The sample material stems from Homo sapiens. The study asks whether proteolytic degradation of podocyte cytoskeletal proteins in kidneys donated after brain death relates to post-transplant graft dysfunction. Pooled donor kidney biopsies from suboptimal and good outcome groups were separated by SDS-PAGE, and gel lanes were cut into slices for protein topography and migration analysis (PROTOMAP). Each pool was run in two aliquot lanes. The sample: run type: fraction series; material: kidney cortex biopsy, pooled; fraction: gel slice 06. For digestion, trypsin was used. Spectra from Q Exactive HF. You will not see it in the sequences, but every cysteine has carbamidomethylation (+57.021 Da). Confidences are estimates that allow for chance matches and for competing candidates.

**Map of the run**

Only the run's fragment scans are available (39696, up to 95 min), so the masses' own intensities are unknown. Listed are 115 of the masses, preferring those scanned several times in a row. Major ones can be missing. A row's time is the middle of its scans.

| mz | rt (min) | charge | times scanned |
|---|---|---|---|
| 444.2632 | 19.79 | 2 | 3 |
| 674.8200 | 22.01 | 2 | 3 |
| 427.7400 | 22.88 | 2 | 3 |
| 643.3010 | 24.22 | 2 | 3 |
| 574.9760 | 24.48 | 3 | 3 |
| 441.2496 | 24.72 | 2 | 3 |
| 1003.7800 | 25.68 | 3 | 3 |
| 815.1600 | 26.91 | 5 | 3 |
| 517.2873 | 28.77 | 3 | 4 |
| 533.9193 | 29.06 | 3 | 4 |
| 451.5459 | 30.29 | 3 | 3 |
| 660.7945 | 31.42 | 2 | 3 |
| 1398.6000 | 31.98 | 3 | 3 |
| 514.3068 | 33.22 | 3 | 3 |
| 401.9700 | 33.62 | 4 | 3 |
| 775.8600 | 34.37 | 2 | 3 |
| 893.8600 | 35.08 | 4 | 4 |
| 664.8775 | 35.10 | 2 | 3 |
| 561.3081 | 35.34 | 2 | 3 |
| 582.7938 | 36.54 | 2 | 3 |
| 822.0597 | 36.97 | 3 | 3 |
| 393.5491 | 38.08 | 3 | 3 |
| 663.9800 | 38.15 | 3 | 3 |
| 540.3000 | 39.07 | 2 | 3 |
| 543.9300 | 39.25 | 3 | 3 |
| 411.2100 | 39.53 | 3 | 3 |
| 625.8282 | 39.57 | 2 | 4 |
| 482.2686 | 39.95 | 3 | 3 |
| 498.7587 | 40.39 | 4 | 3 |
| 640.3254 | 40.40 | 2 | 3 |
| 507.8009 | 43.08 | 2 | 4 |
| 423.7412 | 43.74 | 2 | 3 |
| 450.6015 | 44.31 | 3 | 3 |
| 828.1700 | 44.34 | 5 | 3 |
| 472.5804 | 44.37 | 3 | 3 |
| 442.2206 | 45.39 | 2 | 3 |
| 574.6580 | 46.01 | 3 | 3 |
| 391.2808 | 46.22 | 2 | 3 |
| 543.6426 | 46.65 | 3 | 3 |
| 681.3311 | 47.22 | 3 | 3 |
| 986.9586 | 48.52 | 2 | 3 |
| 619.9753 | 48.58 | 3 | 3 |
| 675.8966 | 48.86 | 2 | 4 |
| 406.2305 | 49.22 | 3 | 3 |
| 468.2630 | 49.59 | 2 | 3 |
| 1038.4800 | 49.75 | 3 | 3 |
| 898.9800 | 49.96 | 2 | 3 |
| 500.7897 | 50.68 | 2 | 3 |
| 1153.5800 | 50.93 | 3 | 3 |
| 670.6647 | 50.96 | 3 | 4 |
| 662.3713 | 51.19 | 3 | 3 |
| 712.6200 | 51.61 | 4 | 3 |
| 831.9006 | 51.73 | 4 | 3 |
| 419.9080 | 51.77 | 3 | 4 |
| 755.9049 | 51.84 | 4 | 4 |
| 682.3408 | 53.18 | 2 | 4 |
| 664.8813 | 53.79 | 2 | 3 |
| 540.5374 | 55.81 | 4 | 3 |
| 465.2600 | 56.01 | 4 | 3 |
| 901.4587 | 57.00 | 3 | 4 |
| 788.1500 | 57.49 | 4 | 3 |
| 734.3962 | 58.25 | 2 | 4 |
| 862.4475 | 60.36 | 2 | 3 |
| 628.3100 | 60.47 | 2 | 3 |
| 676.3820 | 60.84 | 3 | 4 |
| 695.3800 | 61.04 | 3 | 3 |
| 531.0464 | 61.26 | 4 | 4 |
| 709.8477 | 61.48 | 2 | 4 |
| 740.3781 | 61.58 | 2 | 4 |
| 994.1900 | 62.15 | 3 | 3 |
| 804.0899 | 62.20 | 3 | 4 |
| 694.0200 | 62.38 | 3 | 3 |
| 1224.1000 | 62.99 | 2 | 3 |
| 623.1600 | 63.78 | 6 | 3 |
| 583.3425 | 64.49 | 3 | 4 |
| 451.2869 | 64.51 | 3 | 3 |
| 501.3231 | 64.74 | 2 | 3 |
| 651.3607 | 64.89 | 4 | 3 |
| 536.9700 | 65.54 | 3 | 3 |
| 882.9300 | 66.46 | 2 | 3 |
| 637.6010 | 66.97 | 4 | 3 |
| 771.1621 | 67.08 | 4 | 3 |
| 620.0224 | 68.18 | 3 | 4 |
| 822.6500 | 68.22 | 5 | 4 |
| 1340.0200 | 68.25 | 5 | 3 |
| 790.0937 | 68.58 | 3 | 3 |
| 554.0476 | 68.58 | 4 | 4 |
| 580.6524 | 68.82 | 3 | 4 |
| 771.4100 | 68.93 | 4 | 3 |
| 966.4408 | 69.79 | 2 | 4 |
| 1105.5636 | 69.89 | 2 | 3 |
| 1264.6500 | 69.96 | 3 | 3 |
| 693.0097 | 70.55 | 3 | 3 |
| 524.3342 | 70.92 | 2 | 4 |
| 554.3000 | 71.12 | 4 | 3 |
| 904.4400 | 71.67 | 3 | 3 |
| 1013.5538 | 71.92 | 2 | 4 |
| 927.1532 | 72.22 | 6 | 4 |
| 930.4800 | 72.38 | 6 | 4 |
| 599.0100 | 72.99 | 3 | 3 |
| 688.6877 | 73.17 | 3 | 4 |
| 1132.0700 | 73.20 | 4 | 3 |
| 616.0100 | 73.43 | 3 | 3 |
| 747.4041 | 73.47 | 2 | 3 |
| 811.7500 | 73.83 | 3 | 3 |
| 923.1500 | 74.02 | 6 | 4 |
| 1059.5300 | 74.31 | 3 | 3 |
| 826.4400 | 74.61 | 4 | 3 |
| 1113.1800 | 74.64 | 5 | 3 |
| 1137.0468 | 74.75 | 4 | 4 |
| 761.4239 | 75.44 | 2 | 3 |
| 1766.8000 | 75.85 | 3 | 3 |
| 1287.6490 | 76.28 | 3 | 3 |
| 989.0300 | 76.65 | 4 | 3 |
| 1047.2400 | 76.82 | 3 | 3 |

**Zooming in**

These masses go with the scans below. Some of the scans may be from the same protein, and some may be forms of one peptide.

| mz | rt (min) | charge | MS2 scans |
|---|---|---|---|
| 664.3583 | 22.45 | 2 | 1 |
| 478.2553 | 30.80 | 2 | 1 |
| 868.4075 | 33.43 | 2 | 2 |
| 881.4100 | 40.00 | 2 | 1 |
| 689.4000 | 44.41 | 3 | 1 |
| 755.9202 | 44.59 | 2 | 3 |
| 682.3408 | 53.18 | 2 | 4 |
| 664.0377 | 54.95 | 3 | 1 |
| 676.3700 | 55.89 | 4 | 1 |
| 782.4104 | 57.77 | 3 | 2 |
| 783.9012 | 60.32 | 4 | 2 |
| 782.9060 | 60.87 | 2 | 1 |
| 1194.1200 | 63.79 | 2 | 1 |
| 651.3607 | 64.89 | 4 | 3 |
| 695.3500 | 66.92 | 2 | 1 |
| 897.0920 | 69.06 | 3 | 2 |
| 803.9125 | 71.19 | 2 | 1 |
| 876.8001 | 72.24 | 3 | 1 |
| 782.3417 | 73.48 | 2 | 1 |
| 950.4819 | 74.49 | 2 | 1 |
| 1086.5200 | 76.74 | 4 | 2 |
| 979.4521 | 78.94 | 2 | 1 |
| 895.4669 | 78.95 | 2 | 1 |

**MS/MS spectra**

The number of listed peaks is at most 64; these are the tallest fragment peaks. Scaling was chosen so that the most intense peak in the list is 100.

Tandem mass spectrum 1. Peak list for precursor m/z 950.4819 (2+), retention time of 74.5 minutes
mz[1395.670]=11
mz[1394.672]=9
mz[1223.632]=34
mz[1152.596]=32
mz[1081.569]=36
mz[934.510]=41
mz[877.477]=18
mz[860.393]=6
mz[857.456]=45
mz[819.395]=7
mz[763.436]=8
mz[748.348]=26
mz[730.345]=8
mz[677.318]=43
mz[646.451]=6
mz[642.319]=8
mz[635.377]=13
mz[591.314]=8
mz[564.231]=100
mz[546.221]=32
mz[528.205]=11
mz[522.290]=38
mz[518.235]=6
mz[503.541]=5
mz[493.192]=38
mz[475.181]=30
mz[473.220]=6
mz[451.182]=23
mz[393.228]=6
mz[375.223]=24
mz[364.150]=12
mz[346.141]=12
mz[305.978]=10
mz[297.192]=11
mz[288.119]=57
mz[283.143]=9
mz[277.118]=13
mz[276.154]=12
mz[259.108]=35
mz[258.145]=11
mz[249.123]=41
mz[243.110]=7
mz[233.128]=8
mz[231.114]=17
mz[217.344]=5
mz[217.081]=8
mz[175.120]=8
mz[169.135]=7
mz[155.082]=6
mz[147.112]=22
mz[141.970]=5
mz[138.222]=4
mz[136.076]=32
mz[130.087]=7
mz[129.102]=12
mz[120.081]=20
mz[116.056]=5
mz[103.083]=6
Leading candidate: (+42.01)-AYSEALAAFGNGALFVEK
Confidence in the match: 90%
Protein: Pyruvate carboxylase, mitochondrial (PC, P11498)
Peak assignments:
120.081,immonium F
129.102,y1-H2O
130.087,y1-NH3
136.076,immonium Y
147.112,y1
217.081,int(SE)
243.110,int(NGA)
249.123,a2
258.145,y2-H2O
259.108,b2-H2O
276.154,y2
277.118,b2
288.119,int(SEA)
346.141,b3-H2O
364.150,b3
375.223,y3
451.182,int(YSEA)
475.181,b4-H2O
493.192,b4
522.290,y4
546.221,b5-H2O
564.231,b5
635.377,y5
677.318,b6
730.345,b7-H2O
748.348,b7
763.436,y7
819.395,b8
877.477,y8
934.510,y9
1081.569,y10
1152.596,y11
1223.632,y12

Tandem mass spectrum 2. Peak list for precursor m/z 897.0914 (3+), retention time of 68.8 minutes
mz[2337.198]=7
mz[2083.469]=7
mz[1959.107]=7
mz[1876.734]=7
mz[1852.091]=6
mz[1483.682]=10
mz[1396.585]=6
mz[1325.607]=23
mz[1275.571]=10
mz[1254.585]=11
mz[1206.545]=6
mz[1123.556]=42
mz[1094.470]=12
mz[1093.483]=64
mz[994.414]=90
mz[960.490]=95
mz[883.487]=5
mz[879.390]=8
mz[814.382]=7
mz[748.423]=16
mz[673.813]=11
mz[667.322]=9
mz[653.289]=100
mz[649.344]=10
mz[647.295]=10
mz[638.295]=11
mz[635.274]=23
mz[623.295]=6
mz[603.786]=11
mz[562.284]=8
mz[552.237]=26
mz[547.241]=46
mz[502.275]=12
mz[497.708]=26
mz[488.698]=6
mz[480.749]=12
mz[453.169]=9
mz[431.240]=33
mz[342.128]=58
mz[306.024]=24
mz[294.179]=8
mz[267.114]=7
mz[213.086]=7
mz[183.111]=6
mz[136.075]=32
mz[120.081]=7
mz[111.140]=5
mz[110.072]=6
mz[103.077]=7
Leading candidate: HGEEVTPEDVLSAAMYPDVFAHFK
Confidence in the match: 99%
Protein: Pyruvate carboxylase, mitochondrial (PC, P11498)
Peak assignments:
110.072,immonium H
120.081,immonium F
136.075,immonium Y
213.086,int(PD)
294.179,y2
342.128,int(PED)
431.240,y3
453.169,b4
480.749,y8++
488.698,b9-H2O++
497.708,b9++
502.275,y4
547.241,b10++
552.237,b5
562.284,y9++
603.786,b11++
635.274,b6-H2O
638.295,b12-H2O++
647.295,b12++
649.344,y5
653.289,b6
667.322,int(PDVFAH)
673.813,b13-H2O++
748.423,y6
879.390,b8
960.490,y8
994.414,b9
1093.483,b10
1123.556,y9
1206.545,b11
1254.585,y10
1275.571,b12-H2O
1483.682,y13

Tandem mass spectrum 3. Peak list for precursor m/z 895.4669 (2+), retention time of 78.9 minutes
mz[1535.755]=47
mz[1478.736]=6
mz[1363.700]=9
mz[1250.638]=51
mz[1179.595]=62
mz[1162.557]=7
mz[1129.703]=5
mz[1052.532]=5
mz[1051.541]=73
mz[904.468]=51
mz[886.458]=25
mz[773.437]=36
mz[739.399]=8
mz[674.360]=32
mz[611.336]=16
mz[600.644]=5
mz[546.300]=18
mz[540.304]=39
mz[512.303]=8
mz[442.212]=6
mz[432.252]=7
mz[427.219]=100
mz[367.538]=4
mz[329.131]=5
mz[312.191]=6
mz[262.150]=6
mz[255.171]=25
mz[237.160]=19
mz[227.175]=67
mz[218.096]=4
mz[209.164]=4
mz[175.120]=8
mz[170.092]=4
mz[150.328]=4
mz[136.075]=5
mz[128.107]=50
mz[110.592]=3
Leading candidate: (+42.01)-IVGDLAQFMVQNGLSR
Confidence in the match: 85%
Protein: Pyruvate carboxylase, mitochondrial (PC, P11498)
Peak assignments:
128.107,a1
175.120,y1
227.175,a2
237.160,b2-H2O
255.171,b2
262.150,y2
312.191,b3
427.219,b4
432.252,y4
540.304,b5
546.300,y5
611.336,b6
674.360,y6
739.399,b7
773.437,y7
886.458,b8
904.468,y8
1051.541,y9
1162.557,y10-NH3
1179.595,y10
1250.638,y11
1363.700,y12
1478.736,y13
1535.755,y14

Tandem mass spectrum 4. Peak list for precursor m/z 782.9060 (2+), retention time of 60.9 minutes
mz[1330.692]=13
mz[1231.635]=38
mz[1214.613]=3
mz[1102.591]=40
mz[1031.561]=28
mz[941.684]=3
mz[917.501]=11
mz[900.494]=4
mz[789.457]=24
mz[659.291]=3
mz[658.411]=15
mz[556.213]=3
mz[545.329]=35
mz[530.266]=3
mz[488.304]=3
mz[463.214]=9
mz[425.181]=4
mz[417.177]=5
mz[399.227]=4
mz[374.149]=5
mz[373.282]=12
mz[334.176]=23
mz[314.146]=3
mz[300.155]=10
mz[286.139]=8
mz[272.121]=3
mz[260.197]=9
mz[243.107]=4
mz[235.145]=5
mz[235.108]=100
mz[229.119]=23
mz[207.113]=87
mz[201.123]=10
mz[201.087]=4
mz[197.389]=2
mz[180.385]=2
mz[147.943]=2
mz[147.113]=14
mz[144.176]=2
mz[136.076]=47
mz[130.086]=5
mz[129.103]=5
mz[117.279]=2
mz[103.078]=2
Leading candidate: AYVEANQMLGDLIK
Confidence in the match: 99%
Protein: Pyruvate carboxylase, mitochondrial (PC, P11498)
Peak assignments:
129.103,y1-H2O
130.086,y1-NH3
136.076,immonium Y
147.113,y1
201.087,int(EA)
201.123,int(VE-CO)
207.113,a2
229.119,int(VE)
235.108,b2
243.107,int(NQ)
260.197,y2
286.139,int(LGD)
300.155,int(VEA)
314.146,int(ANQ)
334.176,b3
373.282,y3
374.149,int(NQM)
417.177,int(MLGD)
463.214,b4
488.304,y4
545.329,y5
658.411,y6
789.457,y7
900.494,y8-NH3
917.501,y8
1031.561,y9
1102.591,y10
1214.613,y11-NH3
1231.635,y11
1330.692,y12

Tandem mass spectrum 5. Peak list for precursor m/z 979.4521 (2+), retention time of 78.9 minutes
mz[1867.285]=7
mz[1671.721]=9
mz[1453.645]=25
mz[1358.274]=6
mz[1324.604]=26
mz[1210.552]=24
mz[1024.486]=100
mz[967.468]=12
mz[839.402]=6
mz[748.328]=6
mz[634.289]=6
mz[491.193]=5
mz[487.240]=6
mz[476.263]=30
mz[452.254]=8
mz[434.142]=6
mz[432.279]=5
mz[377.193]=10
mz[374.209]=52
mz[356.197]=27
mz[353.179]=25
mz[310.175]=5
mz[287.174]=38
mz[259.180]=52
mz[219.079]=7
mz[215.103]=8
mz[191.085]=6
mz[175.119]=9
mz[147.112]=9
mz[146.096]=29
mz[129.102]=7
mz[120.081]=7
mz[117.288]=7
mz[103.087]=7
Leading candidate: (+26.02)-LFSMENWGGATFDVAMR
Confidence in the match: 85%
Protein: Pyruvate carboxylase, mitochondrial (PC, P11498)
Peak assignments:
120.081,immonium F
175.119,y1
191.085,int(SM-CO)
215.103,int(DV)
219.079,int(SM)
259.180,a2
287.174,b2
356.197,b3-H2O
374.209,b3
377.193,y3
476.263,y4
487.240,b4-H2O
634.289,b5
748.328,b6
839.402,y7
967.468,y9
1024.486,y10
1210.552,y11
1324.604,y12
1453.645,y13
1671.721,y15

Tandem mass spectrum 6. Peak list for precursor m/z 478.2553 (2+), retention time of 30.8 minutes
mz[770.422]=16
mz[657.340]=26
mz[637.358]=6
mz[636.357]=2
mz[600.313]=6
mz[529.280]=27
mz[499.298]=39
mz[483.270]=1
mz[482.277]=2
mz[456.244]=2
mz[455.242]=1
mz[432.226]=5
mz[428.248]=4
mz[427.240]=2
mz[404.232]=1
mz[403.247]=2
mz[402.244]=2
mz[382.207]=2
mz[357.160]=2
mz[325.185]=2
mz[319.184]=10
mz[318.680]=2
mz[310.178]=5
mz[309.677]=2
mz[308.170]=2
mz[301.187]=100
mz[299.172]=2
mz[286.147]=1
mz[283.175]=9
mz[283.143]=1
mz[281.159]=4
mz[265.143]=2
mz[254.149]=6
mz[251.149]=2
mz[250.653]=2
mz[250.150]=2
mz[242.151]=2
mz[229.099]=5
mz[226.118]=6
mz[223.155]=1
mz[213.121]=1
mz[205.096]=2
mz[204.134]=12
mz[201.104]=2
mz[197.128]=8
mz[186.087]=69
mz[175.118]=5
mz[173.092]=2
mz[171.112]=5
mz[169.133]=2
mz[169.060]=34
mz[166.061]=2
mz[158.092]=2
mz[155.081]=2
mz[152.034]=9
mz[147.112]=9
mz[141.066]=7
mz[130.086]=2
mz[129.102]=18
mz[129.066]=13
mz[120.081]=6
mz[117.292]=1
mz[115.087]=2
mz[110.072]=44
Leading candidate: GQIGAPMPGK
Confidence in the match: 99%
Protein: Pyruvate carboxylase, mitochondrial (PC, P11498)
Peak assignments:
129.066,int(GA)
129.102,y1-H2O
130.086,y1-NH3
147.112,y1
155.081,int(PG)
158.092,a2
169.060,b2-NH3
171.112,int(IG)
186.087,b2
201.104,int(PM-CO)
204.134,y2
226.118,int(GAP)
229.099,int(PM)
242.151,int(QI)
265.143,y5++
281.159,b3-H2O
283.175,y3-H2O
299.172,b3
301.187,y3
357.160,int(GAPM)
432.226,y4
529.280,y5
600.313,y6
657.340,y7
770.422,y8
Further peaks fit a co-eluting peptide: FGIHPVAGR [z=2] - y1 175.118, b2 205.096, y4 402.244, b4 455.242, y5 499.298, y6 636.357

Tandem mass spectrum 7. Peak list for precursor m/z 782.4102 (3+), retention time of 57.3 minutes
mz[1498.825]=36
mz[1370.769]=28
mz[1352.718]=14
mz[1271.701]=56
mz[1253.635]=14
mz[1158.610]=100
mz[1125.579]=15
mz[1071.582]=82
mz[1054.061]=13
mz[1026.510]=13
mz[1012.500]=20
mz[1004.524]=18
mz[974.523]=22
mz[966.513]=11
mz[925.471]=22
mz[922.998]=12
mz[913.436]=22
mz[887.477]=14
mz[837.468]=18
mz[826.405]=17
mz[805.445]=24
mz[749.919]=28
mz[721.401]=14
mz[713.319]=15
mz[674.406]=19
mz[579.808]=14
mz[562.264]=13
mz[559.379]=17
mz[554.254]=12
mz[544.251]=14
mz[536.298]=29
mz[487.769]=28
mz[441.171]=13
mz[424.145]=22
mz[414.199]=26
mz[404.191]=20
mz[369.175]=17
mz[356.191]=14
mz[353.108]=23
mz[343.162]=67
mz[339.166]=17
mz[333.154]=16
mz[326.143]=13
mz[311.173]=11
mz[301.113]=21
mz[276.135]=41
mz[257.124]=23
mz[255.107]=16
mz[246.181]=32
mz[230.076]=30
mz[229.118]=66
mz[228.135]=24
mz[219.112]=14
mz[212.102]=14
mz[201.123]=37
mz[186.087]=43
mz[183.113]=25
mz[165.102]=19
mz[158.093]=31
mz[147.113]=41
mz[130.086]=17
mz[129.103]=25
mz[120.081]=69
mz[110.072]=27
Leading candidate: LDNASAFQGAVISPHYDSLLVK
Confidence in the match: 99%
Protein: Pyruvate carboxylase, mitochondrial (PC, P11498)
Peak assignments:
110.072,immonium H
120.081,immonium F
129.103,y1-H2O
130.086,y1-NH3
147.113,y1
158.093,int(NA-CO)
186.087,int(NA)
201.123,a2
219.112,int(AF)
228.135,int(GAV)
229.118,b2
230.076,int(DN)
246.181,y2
257.124,int(QGA)
276.135,int(FQ)
301.113,int(DNA)
333.154,int(FQG)
343.162,b3
356.191,int(QGAV)
404.191,int(AFQG)
414.199,b4
487.769,y8++
536.298,y9++
554.254,b6-H2O
559.379,y5
579.808,y10++
674.406,y6
721.401,y13++
749.919,y14++
837.468,y7
887.477,y16++
922.998,y17++
966.513,y18++
974.523,y8
1071.582,y9
1158.610,y10
1271.701,y11
1370.769,y12
1498.825,y14

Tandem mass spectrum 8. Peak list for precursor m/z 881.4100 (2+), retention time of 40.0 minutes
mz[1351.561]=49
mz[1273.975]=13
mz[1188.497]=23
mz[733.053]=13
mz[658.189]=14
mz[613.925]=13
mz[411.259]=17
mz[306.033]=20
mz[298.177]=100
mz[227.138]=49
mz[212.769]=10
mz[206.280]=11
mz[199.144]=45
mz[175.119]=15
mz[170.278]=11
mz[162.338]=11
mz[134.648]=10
Leading candidate: (+26.02)-TVAIYSEQDTGQMHR
Confidence in the match: 35%
Protein: Pyruvate carboxylase, mitochondrial (PC, P11498), if the peptide is right
Peak assignments:
175.119,y1
199.144,a2
227.138,b2
298.177,b3
411.259,b4
1188.497,y10
1351.561,y11

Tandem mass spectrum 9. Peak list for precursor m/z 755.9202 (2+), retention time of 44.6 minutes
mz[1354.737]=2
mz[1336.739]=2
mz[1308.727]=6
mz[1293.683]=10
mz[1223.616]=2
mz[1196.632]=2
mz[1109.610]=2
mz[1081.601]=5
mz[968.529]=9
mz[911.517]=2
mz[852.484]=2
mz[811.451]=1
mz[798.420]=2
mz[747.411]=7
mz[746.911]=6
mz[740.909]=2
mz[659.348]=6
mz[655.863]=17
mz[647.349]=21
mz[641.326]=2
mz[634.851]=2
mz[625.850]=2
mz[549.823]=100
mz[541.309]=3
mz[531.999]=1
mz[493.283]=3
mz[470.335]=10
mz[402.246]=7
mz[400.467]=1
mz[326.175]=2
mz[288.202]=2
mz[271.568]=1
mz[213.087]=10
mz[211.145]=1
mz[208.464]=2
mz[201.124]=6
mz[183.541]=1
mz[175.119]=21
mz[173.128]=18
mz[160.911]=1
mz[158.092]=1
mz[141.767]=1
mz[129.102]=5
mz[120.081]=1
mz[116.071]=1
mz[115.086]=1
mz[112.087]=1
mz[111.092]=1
Leading candidate: SLPDLGLRQENIR
Confidence in the match: 99%
Protein: Pyruvate carboxylase, mitochondrial (PC, P11498)
Peak assignments:
112.087,immonium R-NH3
158.092,y1-NH3
173.128,a2
175.119,y1
201.124,b2
211.145,int(LP)
213.087,int(PD)
288.202,y2
402.246,y3
493.283,y8++
541.309,y9-NH3++
549.823,y9++
641.326,y5-H2O
647.349,y11-NH3++
655.863,y11++
659.348,y5
746.911,precursor-H2O++
747.411,precursor-NH3++
798.420,y6-NH3
852.484,b8
911.517,y7-NH3
968.529,y8-NH3
1081.601,y9-NH3
1109.610,b10
1196.632,y10-NH3
1293.683,y11-NH3
1308.727,a12
1336.739,b12

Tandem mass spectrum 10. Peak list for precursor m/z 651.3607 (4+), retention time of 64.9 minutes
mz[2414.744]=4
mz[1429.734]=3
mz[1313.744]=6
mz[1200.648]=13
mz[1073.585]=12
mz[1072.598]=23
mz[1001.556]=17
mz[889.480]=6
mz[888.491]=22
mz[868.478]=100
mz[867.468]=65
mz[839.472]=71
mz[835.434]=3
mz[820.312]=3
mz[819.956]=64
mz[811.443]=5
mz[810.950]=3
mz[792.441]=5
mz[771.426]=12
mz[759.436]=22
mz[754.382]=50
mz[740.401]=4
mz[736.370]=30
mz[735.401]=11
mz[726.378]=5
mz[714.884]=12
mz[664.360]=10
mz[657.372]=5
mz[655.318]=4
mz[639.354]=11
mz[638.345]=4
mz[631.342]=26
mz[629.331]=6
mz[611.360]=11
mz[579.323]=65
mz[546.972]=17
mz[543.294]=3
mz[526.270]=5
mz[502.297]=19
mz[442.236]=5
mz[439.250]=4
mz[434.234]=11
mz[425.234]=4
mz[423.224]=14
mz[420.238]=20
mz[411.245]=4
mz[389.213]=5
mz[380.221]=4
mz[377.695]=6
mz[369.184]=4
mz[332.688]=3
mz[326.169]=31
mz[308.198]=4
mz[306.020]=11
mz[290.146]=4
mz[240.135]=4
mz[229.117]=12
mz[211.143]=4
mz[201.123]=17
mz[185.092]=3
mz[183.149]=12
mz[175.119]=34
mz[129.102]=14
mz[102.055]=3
Leading candidate: VEGRPGASLPPLDLQALEKELVDR
Confidence in the match: 99%
Protein: Pyruvate carboxylase, mitochondrial (PC, P11498)
Peak assignments:
102.055,immonium E
175.119,y1
183.149,int(LP-CO)
201.123,a2
211.143,int(LP)
229.117,b2
290.146,y2
308.198,int(LPP)
326.169,int(PLD)
369.184,b8-NH3++
377.695,b8++
380.221,y6++
389.213,y3
423.224,int(PPLD)
425.234,b9-H2O++
434.234,b9++
442.236,b4
502.297,y4
546.972,y14+++
579.323,y15+++
631.342,y5
638.345,int(PLDLQA)
657.372,y11++
664.360,int(PPLDLQ)
714.884,y12++
736.370,b8-H2O
754.382,b8
759.436,y6
771.426,y13++
810.950,y14-H2O++
811.443,y14-NH3++
819.956,y14++
839.472,a9
867.468,b9
868.478,y15++
1001.556,y8
1072.598,y9
1200.648,y10
1313.744,y11

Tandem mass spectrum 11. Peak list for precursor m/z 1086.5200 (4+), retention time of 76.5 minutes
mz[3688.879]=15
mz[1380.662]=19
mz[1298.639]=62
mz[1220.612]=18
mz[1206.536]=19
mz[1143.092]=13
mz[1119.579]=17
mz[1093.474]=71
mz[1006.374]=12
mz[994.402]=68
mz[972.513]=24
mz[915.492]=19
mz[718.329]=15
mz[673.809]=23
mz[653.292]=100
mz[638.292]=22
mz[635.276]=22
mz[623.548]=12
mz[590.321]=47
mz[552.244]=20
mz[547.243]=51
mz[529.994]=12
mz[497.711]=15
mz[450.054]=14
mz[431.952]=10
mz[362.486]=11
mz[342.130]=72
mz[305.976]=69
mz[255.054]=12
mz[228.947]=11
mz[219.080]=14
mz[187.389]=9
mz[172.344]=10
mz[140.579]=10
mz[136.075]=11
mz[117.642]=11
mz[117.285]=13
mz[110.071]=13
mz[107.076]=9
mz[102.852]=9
Leading candidate: HGEEVTPEDVLSAAM(+15.99)YPDVFAHFKDFTATFGPLDSLNTR with an M+2 precursor
Confidence in the match: 90%
Protein: Pyruvate carboxylase, mitochondrial (PC, P11498)
Peak assignments:
110.071,immonium H
136.075,immonium Y
219.080,int(AM(+15.99))
342.130,int(PED)
497.711,b9++
547.243,b10++
552.244,b5
590.321,y5
635.276,b6-H2O
638.292,b12-H2O++
653.292,b6
673.809,b13-H2O++
718.329,b14++
915.492,y8
972.513,y9
994.402,b9
1093.474,b10
1119.579,y10
1143.092,y20++
1206.536,b22++
1220.612,y11
1298.639,y23++

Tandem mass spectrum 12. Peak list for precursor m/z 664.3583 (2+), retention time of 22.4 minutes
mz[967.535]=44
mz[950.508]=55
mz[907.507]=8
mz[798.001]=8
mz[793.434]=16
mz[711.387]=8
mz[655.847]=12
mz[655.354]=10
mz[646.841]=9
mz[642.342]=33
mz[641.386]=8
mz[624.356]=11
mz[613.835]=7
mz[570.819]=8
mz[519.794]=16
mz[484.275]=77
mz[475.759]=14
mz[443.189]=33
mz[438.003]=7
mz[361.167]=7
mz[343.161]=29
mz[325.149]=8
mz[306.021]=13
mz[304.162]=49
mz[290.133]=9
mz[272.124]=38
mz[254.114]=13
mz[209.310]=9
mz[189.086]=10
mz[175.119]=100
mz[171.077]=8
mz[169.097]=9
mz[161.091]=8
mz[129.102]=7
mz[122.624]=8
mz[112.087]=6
Leading candidate: TSTAPAASPNVRR
Confidence in the match: 99%
Protein: Pyruvate carboxylase, mitochondrial (PC, P11498)
Peak assignments:
112.087,immonium R-NH3
161.091,a2
169.097,int(AP)
171.077,b2-H2O
175.119,y1
189.086,b2
272.124,b3-H2O
290.133,b3
343.161,b4-H2O
361.167,b4
475.759,y9-NH3++
484.275,y9++
519.794,y10++
613.835,y12++
624.356,y5-NH3
641.386,y5
655.354,precursor-H2O++
655.847,precursor-NH3++
711.387,y6-NH3
950.508,y9-NH3
967.535,y9

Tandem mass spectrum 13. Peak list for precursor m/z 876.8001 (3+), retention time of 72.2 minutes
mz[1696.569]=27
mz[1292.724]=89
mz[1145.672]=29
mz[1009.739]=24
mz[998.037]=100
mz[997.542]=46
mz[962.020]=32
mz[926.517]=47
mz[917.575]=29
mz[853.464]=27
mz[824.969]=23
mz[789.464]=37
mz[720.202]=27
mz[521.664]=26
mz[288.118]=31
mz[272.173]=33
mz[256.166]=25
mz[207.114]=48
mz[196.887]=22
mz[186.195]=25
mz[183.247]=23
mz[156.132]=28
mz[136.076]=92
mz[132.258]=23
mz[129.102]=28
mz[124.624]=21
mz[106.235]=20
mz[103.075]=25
Leading candidate: AYSEALAAFGNGALFVEKFIEKPR
Confidence in the match: 90%
Protein: Pyruvate carboxylase, mitochondrial (PC, P11498)
Peak assignments:
136.076,immonium Y
207.114,a2
256.166,int(ALA)
272.173,y2
288.118,int(SEA)
789.464,y6
917.575,y7
926.517,y16++
962.020,y17++
997.542,y18++
998.037,y18++ M+1
1145.672,y9
1292.724,y10

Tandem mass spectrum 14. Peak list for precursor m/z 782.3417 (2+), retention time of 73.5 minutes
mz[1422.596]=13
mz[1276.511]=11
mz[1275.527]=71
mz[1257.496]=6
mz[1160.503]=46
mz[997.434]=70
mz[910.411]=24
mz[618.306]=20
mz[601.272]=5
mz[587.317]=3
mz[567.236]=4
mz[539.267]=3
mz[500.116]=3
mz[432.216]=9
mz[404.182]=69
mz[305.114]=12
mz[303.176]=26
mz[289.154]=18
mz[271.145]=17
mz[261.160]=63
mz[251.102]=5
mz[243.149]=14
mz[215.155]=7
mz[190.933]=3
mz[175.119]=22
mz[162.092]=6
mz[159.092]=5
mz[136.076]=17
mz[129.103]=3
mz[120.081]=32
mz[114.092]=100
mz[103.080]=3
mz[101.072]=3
Leading candidate: (+42.01)-VFDYSEYWEGAR
Confidence in the match: 80%
Protein: Pyruvate carboxylase, mitochondrial (PC, P11498), if the peptide is right
Peak assignments:
114.092,a1
120.081,immonium F
136.076,immonium Y
159.092,immonium W
175.119,y1
251.102,int(YS)
261.160,a2
271.145,b2-H2O
289.154,b2
303.176,y3
404.182,b3
432.216,y4
567.236,b4
601.272,y5-NH3
618.306,y5
910.411,y7
997.434,y8
1160.503,y9
1275.527,y10
1422.596,y11

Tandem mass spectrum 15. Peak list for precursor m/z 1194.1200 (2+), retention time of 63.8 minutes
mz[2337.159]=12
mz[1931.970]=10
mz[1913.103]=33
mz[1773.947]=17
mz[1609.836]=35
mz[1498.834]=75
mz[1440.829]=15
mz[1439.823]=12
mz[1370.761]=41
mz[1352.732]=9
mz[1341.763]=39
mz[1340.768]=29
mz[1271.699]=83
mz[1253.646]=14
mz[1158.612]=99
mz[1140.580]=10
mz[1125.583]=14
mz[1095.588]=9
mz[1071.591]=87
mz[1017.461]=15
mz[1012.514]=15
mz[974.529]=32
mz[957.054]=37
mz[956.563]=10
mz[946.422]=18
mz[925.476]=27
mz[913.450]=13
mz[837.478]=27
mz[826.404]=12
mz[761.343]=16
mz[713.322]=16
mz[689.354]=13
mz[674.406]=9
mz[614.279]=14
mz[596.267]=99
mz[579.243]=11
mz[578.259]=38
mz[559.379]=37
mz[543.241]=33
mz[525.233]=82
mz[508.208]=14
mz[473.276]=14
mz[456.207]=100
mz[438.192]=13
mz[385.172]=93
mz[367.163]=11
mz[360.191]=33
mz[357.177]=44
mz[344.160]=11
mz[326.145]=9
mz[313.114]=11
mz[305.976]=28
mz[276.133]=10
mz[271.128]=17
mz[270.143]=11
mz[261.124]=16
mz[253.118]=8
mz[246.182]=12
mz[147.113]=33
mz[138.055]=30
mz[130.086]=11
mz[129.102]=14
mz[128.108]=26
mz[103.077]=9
Against scan 7, the neutral mass is about 42.02 Da heavier. The peaks in common include that scan's y6, y7, y8, y9, y10, y11, y12 and y14. Shifted by that mass: scan 7's b2 to 271.128, b3 to 385.172, b4 to 456.207.
Leading candidate: (+42.01)-LDNASAFQGAVISPHYDSLLVK
Confidence in the match: 90%
Protein: Pyruvate carboxylase, mitochondrial (PC, P11498)
Peak assignments:
128.108,a1
129.102,y1-H2O
130.086,y1-NH3
147.113,y1
246.182,y2
253.118,b2-H2O
271.128,b2
276.133,int(FQ)
357.177,a3
367.163,b3-H2O
385.172,b3
438.192,b4-H2O
456.207,b4
525.233,b5-H2O
543.241,b5
559.379,y5
596.267,b6-H2O
614.279,b6
674.406,y6
713.322,int(PHYDSL)
761.343,b7
837.478,y7
946.422,b9
974.529,y8
1017.461,b10
1071.591,y9
1158.612,y10
1271.699,y11
1370.761,y12
1498.834,y14
1609.836,y15-NH3
1773.947,y16

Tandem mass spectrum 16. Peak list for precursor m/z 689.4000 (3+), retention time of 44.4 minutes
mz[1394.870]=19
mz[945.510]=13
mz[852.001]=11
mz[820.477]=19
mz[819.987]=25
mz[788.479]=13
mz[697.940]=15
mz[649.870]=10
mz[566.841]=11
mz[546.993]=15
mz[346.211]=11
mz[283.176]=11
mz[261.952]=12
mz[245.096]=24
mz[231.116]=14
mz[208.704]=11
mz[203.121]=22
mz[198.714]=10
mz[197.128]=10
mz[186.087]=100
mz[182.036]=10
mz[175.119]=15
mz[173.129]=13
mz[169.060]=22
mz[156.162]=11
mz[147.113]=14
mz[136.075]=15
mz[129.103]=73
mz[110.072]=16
Leading candidate: GQIGAPM(+15.99)PGKVIDIKVVAGAK with an M+1 precursor
Confidence in the match: 70%
Also possible: GQIGAP(+15.99)MPGKVIDIKVVAGAK with an M+1 precursor [15%]
Too few site-determining ions to place the modification firmly.
Protein: Pyruvate carboxylase, mitochondrial (PC, P11498)
Peak assignments, assuming the first:
129.103,y1-H2O
147.113,y1
169.060,b2-NH3
186.087,b2
283.176,int(PGK)
346.211,y4
697.940,y14++
819.987,y16++
1394.870,y14

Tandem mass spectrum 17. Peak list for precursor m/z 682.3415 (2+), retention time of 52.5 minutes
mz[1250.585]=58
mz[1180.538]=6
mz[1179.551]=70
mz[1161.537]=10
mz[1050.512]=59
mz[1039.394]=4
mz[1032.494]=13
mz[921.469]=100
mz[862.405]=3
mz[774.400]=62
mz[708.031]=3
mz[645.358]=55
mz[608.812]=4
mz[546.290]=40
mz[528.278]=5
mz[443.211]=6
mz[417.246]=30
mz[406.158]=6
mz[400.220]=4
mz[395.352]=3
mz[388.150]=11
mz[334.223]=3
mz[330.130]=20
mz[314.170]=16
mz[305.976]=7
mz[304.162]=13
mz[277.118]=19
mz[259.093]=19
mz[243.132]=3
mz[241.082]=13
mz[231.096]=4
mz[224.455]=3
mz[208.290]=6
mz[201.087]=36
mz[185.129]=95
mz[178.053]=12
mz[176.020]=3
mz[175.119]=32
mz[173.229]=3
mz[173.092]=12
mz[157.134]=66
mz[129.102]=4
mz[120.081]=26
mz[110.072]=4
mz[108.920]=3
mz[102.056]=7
Leading candidate: IAEEFEVELER
Confidence in the match: 99%
Protein: Pyruvate carboxylase, mitochondrial (PC, P11498)
Peak assignments:
102.056,immonium E
120.081,immonium F
157.134,a2
173.092,int(AE-CO)
175.119,y1
185.129,b2
201.087,int(AE)
231.096,int(EE-CO)
241.082,int(EE-H2O)
243.132,int(EL)
259.093,int(EE)
277.118,int(EF)
304.162,y2
314.170,b3
330.130,int(AEE)
388.150,int(EEF-H2O)
400.220,y3-NH3
406.158,int(EEF)
417.246,y3
443.211,b4
528.278,y4-H2O
546.290,y4
645.358,y5
774.400,y6
921.469,y7
1032.494,y8-H2O
1050.512,y8
1161.537,y9-H2O
1179.551,y9
1250.585,y10

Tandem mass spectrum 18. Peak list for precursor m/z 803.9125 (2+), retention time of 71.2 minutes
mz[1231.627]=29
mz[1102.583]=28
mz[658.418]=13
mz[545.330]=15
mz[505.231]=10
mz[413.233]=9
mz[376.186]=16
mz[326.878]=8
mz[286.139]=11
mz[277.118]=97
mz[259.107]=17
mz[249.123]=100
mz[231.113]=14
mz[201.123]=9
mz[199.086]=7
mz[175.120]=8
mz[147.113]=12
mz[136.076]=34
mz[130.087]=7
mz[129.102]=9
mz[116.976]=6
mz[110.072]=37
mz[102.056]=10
Leading candidate: (+42.01)-AYVEANQMLGDLIK
Confidence in the match: 35%
Protein: Pyruvate carboxylase, mitochondrial (PC, P11498), if the peptide is right
Peak assignments:
102.056,immonium E
129.102,y1-H2O
130.087,y1-NH3
136.076,immonium Y
147.113,y1
249.123,a2
259.107,b2-H2O
277.118,b2
286.139,int(LGD)
376.186,b3
505.231,b4
545.330,y5
658.418,y6
1102.583,y10
1231.627,y11

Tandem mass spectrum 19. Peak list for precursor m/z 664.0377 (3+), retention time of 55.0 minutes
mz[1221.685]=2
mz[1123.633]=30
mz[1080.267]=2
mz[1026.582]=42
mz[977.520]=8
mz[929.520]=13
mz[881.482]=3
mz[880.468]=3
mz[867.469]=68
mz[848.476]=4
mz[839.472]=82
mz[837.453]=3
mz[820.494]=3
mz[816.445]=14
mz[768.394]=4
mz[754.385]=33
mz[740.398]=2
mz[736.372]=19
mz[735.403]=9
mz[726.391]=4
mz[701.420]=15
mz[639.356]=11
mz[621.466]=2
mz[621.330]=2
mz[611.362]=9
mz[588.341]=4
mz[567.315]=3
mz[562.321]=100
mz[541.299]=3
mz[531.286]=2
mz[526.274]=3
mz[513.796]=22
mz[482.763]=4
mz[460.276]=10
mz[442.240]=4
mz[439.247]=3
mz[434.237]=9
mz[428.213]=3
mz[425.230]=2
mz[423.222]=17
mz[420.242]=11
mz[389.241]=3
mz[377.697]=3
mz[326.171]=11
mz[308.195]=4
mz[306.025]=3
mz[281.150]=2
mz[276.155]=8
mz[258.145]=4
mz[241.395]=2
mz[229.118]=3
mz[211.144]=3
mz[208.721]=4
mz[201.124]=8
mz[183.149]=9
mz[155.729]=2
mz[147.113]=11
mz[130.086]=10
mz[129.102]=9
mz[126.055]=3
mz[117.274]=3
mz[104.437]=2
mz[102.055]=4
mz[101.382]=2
Compared with scan 10, this peptide measures about 612.32 Da lighter. The peaks in common include scan 10's b2, b4, b8, b8++, b9 and b9++. Moved by the same mass, divided by the ion's charge: scan 10's y6 to 147.113 (y1 here), y8 to 389.241 (y3 here), y9 to 460.276 (y4 here), y11 to 701.420 (y6 here), y14++ to 513.796 (y9++ here).
Leading candidate: VEGRPGASLPPLDLQALEK
Confidence in the match: 99%
Protein: Pyruvate carboxylase, mitochondrial (PC, P11498)
Peak assignments:
102.055,immonium E
129.102,y1-H2O
130.086,y1-NH3
147.113,y1
183.149,int(LP-CO)
201.124,a2
211.144,int(LP)
229.118,b2
258.145,a3
276.155,y2
308.195,int(LPP)
326.171,int(PLD)
377.697,b8++
389.241,y3
423.222,int(PPLD)
425.230,b9-H2O++
428.213,int(DLQA)
434.237,b9++
442.240,b4
460.276,y4
482.763,b10++
513.796,y9++
531.286,b11++
562.321,y10++
567.315,int(PLDLQ)
588.341,y5
701.420,y6
726.391,a8
736.372,b8-H2O
754.385,b8
816.445,y7
839.472,a9
867.469,b9
929.520,y8
1026.582,y9
1123.633,y10

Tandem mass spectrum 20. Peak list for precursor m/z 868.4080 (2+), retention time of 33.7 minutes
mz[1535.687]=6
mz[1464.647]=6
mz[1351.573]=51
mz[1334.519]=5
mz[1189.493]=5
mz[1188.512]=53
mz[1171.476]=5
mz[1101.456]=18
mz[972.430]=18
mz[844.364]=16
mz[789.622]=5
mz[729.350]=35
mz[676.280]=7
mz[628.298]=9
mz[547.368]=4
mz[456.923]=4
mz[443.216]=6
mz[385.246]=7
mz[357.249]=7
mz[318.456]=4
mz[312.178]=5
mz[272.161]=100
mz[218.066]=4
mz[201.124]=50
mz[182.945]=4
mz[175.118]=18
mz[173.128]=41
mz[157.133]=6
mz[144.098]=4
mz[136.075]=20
Leading candidate: TVAIYSEQDTGQMHR
Confidence in the match: 99%
Protein: Pyruvate carboxylase, mitochondrial (PC, P11498)
Peak assignments:
136.075,immonium Y
173.128,a2
175.118,y1
201.124,b2
272.161,b3
312.178,y2
357.249,a4
385.246,b4
443.216,y3
628.298,y5
676.280,y11++
729.350,y6
844.364,y7
972.430,y8
1101.456,y9
1171.476,y10-NH3
1188.512,y10
1334.519,y11-NH3
1351.573,y11
1464.647,y12
1535.687,y13

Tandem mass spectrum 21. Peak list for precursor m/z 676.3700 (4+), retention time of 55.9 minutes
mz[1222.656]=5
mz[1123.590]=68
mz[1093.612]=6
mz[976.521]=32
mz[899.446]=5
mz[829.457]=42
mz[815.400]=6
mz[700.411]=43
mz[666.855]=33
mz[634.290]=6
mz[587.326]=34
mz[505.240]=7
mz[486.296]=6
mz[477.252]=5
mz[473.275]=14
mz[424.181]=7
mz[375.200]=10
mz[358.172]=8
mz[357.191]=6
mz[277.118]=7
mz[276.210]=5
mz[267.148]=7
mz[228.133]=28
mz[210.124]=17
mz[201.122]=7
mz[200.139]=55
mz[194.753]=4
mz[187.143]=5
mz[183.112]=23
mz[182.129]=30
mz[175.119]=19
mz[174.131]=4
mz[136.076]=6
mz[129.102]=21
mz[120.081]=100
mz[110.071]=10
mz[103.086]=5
Leading candidate: ALAVSDLNRAGQRQVFFELNGQLR
Confidence in the match: 90%
Protein: Pyruvate carboxylase, mitochondrial (PC, P11498)
Peak assignments:
120.081,immonium F
175.119,y1
200.139,int(LN-CO)
228.133,int(LN)
277.118,int(FE)
375.200,int(QVF)
587.326,y5
666.855,y11-H2O++
700.411,y6
829.457,y7
976.521,y8
1123.590,y9
1222.656,y10

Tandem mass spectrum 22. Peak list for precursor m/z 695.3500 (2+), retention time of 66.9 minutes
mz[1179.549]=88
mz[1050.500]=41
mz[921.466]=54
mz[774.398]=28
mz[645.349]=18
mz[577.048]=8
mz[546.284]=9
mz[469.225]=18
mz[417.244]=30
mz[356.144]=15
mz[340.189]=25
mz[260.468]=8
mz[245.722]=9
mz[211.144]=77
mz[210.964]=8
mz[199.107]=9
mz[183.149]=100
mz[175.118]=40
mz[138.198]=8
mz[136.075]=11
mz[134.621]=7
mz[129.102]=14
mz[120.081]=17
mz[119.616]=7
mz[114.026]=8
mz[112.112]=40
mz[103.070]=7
Relative to scan 17, the neutral mass is about 26.02 Da heavier. Shared peaks include that scan's y1, y3, y4, y5, y6, y7, y8 and y9. Moved by the same mass: scan 17's b2 to 211.144, b3 to 340.189, b4 to 469.225.
Leading candidate: (+26.02)-IAEEFEVELER
Confidence in the match: 85%
Protein: Pyruvate carboxylase, mitochondrial (PC, P11498)
Peak assignments:
112.112,a1
120.081,immonium F
175.118,y1
183.149,a2
211.144,b2
340.189,b3
417.244,y3
469.225,b4
546.284,y4
645.349,y5
774.398,y6
921.466,y7
1050.500,y8
1179.549,y9

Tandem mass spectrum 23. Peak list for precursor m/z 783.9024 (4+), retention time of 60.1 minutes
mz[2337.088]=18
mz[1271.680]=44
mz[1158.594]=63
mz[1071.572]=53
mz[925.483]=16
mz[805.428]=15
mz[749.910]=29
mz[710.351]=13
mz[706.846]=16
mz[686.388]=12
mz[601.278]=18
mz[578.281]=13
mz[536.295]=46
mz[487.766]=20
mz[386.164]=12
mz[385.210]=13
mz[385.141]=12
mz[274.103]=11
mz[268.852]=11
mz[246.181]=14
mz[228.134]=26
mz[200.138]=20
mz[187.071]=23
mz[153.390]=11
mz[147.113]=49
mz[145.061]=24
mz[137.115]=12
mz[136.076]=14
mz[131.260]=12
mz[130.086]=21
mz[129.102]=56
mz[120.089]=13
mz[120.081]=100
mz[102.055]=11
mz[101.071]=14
Relative to scan 7, this peptide measures about 787.37 Da heavier. The peaks in common include scan 7's y1, y2, y8++, y9, y9++, y10, y11 and y14++.
Leading candidate: SGEGMGIRLDNASAFQGAVISPHYDSLLVK
Confidence in the match: 90%
Protein: Pyruvate carboxylase, mitochondrial (PC, P11498)
Peak assignments:
101.071,immonium Q
102.055,immonium E
120.081,immonium F
129.102,y1-H2O
130.086,y1-NH3
136.076,immonium Y
145.061,b2
147.113,y1
187.071,int(GE)
228.134,int(GAV)
246.181,y2
274.103,b3
487.766,y8++
536.295,y9++
601.278,b12++
749.910,y14++
805.428,y15-NH3++
1071.572,y9
1158.594,y10
1271.680,y11

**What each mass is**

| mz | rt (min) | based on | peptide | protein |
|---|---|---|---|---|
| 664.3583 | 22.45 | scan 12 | TSTAPAASPNVRR | PC |
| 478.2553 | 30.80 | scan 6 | GQIGAPMPGK | PC |
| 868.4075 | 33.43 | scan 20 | TVAIYSEQDTGQMHR | PC |
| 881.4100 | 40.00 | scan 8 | (+26.02)-TVAIYSEQDTGQMHR (only a guess) | PC, if the peptide is right |
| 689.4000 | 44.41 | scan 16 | GQIGAPM(+15.99)PGKVIDIKVVAGAK with an M+1 precursor (site uncertain) | PC |
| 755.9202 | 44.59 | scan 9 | SLPDLGLRQENIR | PC |
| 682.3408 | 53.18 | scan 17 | IAEEFEVELER | PC |
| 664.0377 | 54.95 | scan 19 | VEGRPGASLPPLDLQALEK | PC |
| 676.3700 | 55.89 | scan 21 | ALAVSDLNRAGQRQVFFELNGQLR | PC |
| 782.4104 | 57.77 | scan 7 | LDNASAFQGAVISPHYDSLLVK | PC |
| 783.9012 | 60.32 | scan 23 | SGEGMGIRLDNASAFQGAVISPHYDSLLVK | PC |
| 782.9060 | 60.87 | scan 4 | AYVEANQMLGDLIK | PC |
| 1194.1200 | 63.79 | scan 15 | (+42.01)-LDNASAFQGAVISPHYDSLLVK | PC |
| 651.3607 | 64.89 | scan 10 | VEGRPGASLPPLDLQALEKELVDR | PC |
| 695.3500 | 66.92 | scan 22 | (+26.02)-IAEEFEVELER | PC |
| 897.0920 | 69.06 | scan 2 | HGEEVTPEDVLSAAMYPDVFAHFK | PC |
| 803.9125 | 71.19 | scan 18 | (+42.01)-AYVEANQMLGDLIK (only a guess) | PC, if the peptide is right |
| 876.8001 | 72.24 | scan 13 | AYSEALAAFGNGALFVEKFIEKPR | PC |
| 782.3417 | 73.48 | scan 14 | (+42.01)-VFDYSEYWEGAR (uncertain) | PC, if the peptide is right |
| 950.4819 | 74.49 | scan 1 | (+42.01)-AYSEALAAFGNGALFVEK | PC |
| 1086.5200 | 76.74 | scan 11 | HGEEVTPEDVLSAAM(+15.99)YPDVFAHFKDFTATFGPLDSLNTR with an M+2 precursor | PC |
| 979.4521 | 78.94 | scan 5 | (+26.02)-LFSMENWGGATFDVAMR | PC |
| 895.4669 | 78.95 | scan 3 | (+42.01)-IVGDLAQFMVQNGLSR | PC |

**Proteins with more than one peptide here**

- Scans 1, 2, 3, 4, 5, 6, 7, 9, 10, 11, 12, 13, 15, 16, 17, 19, 20, 21, 22 and 23: 18 peptides of Pyruvate carboxylase, mitochondrial (PC, P11498). These scans cover residues 19-31, 63-77, 220-243, 356-368, 399-428, 601-617, 893-906, 913-928, 974-1036, 1044-1054, 1062-1085 and 1110-1130 of its 1178 residues. Scans 8, 14 and 18 may belong here too.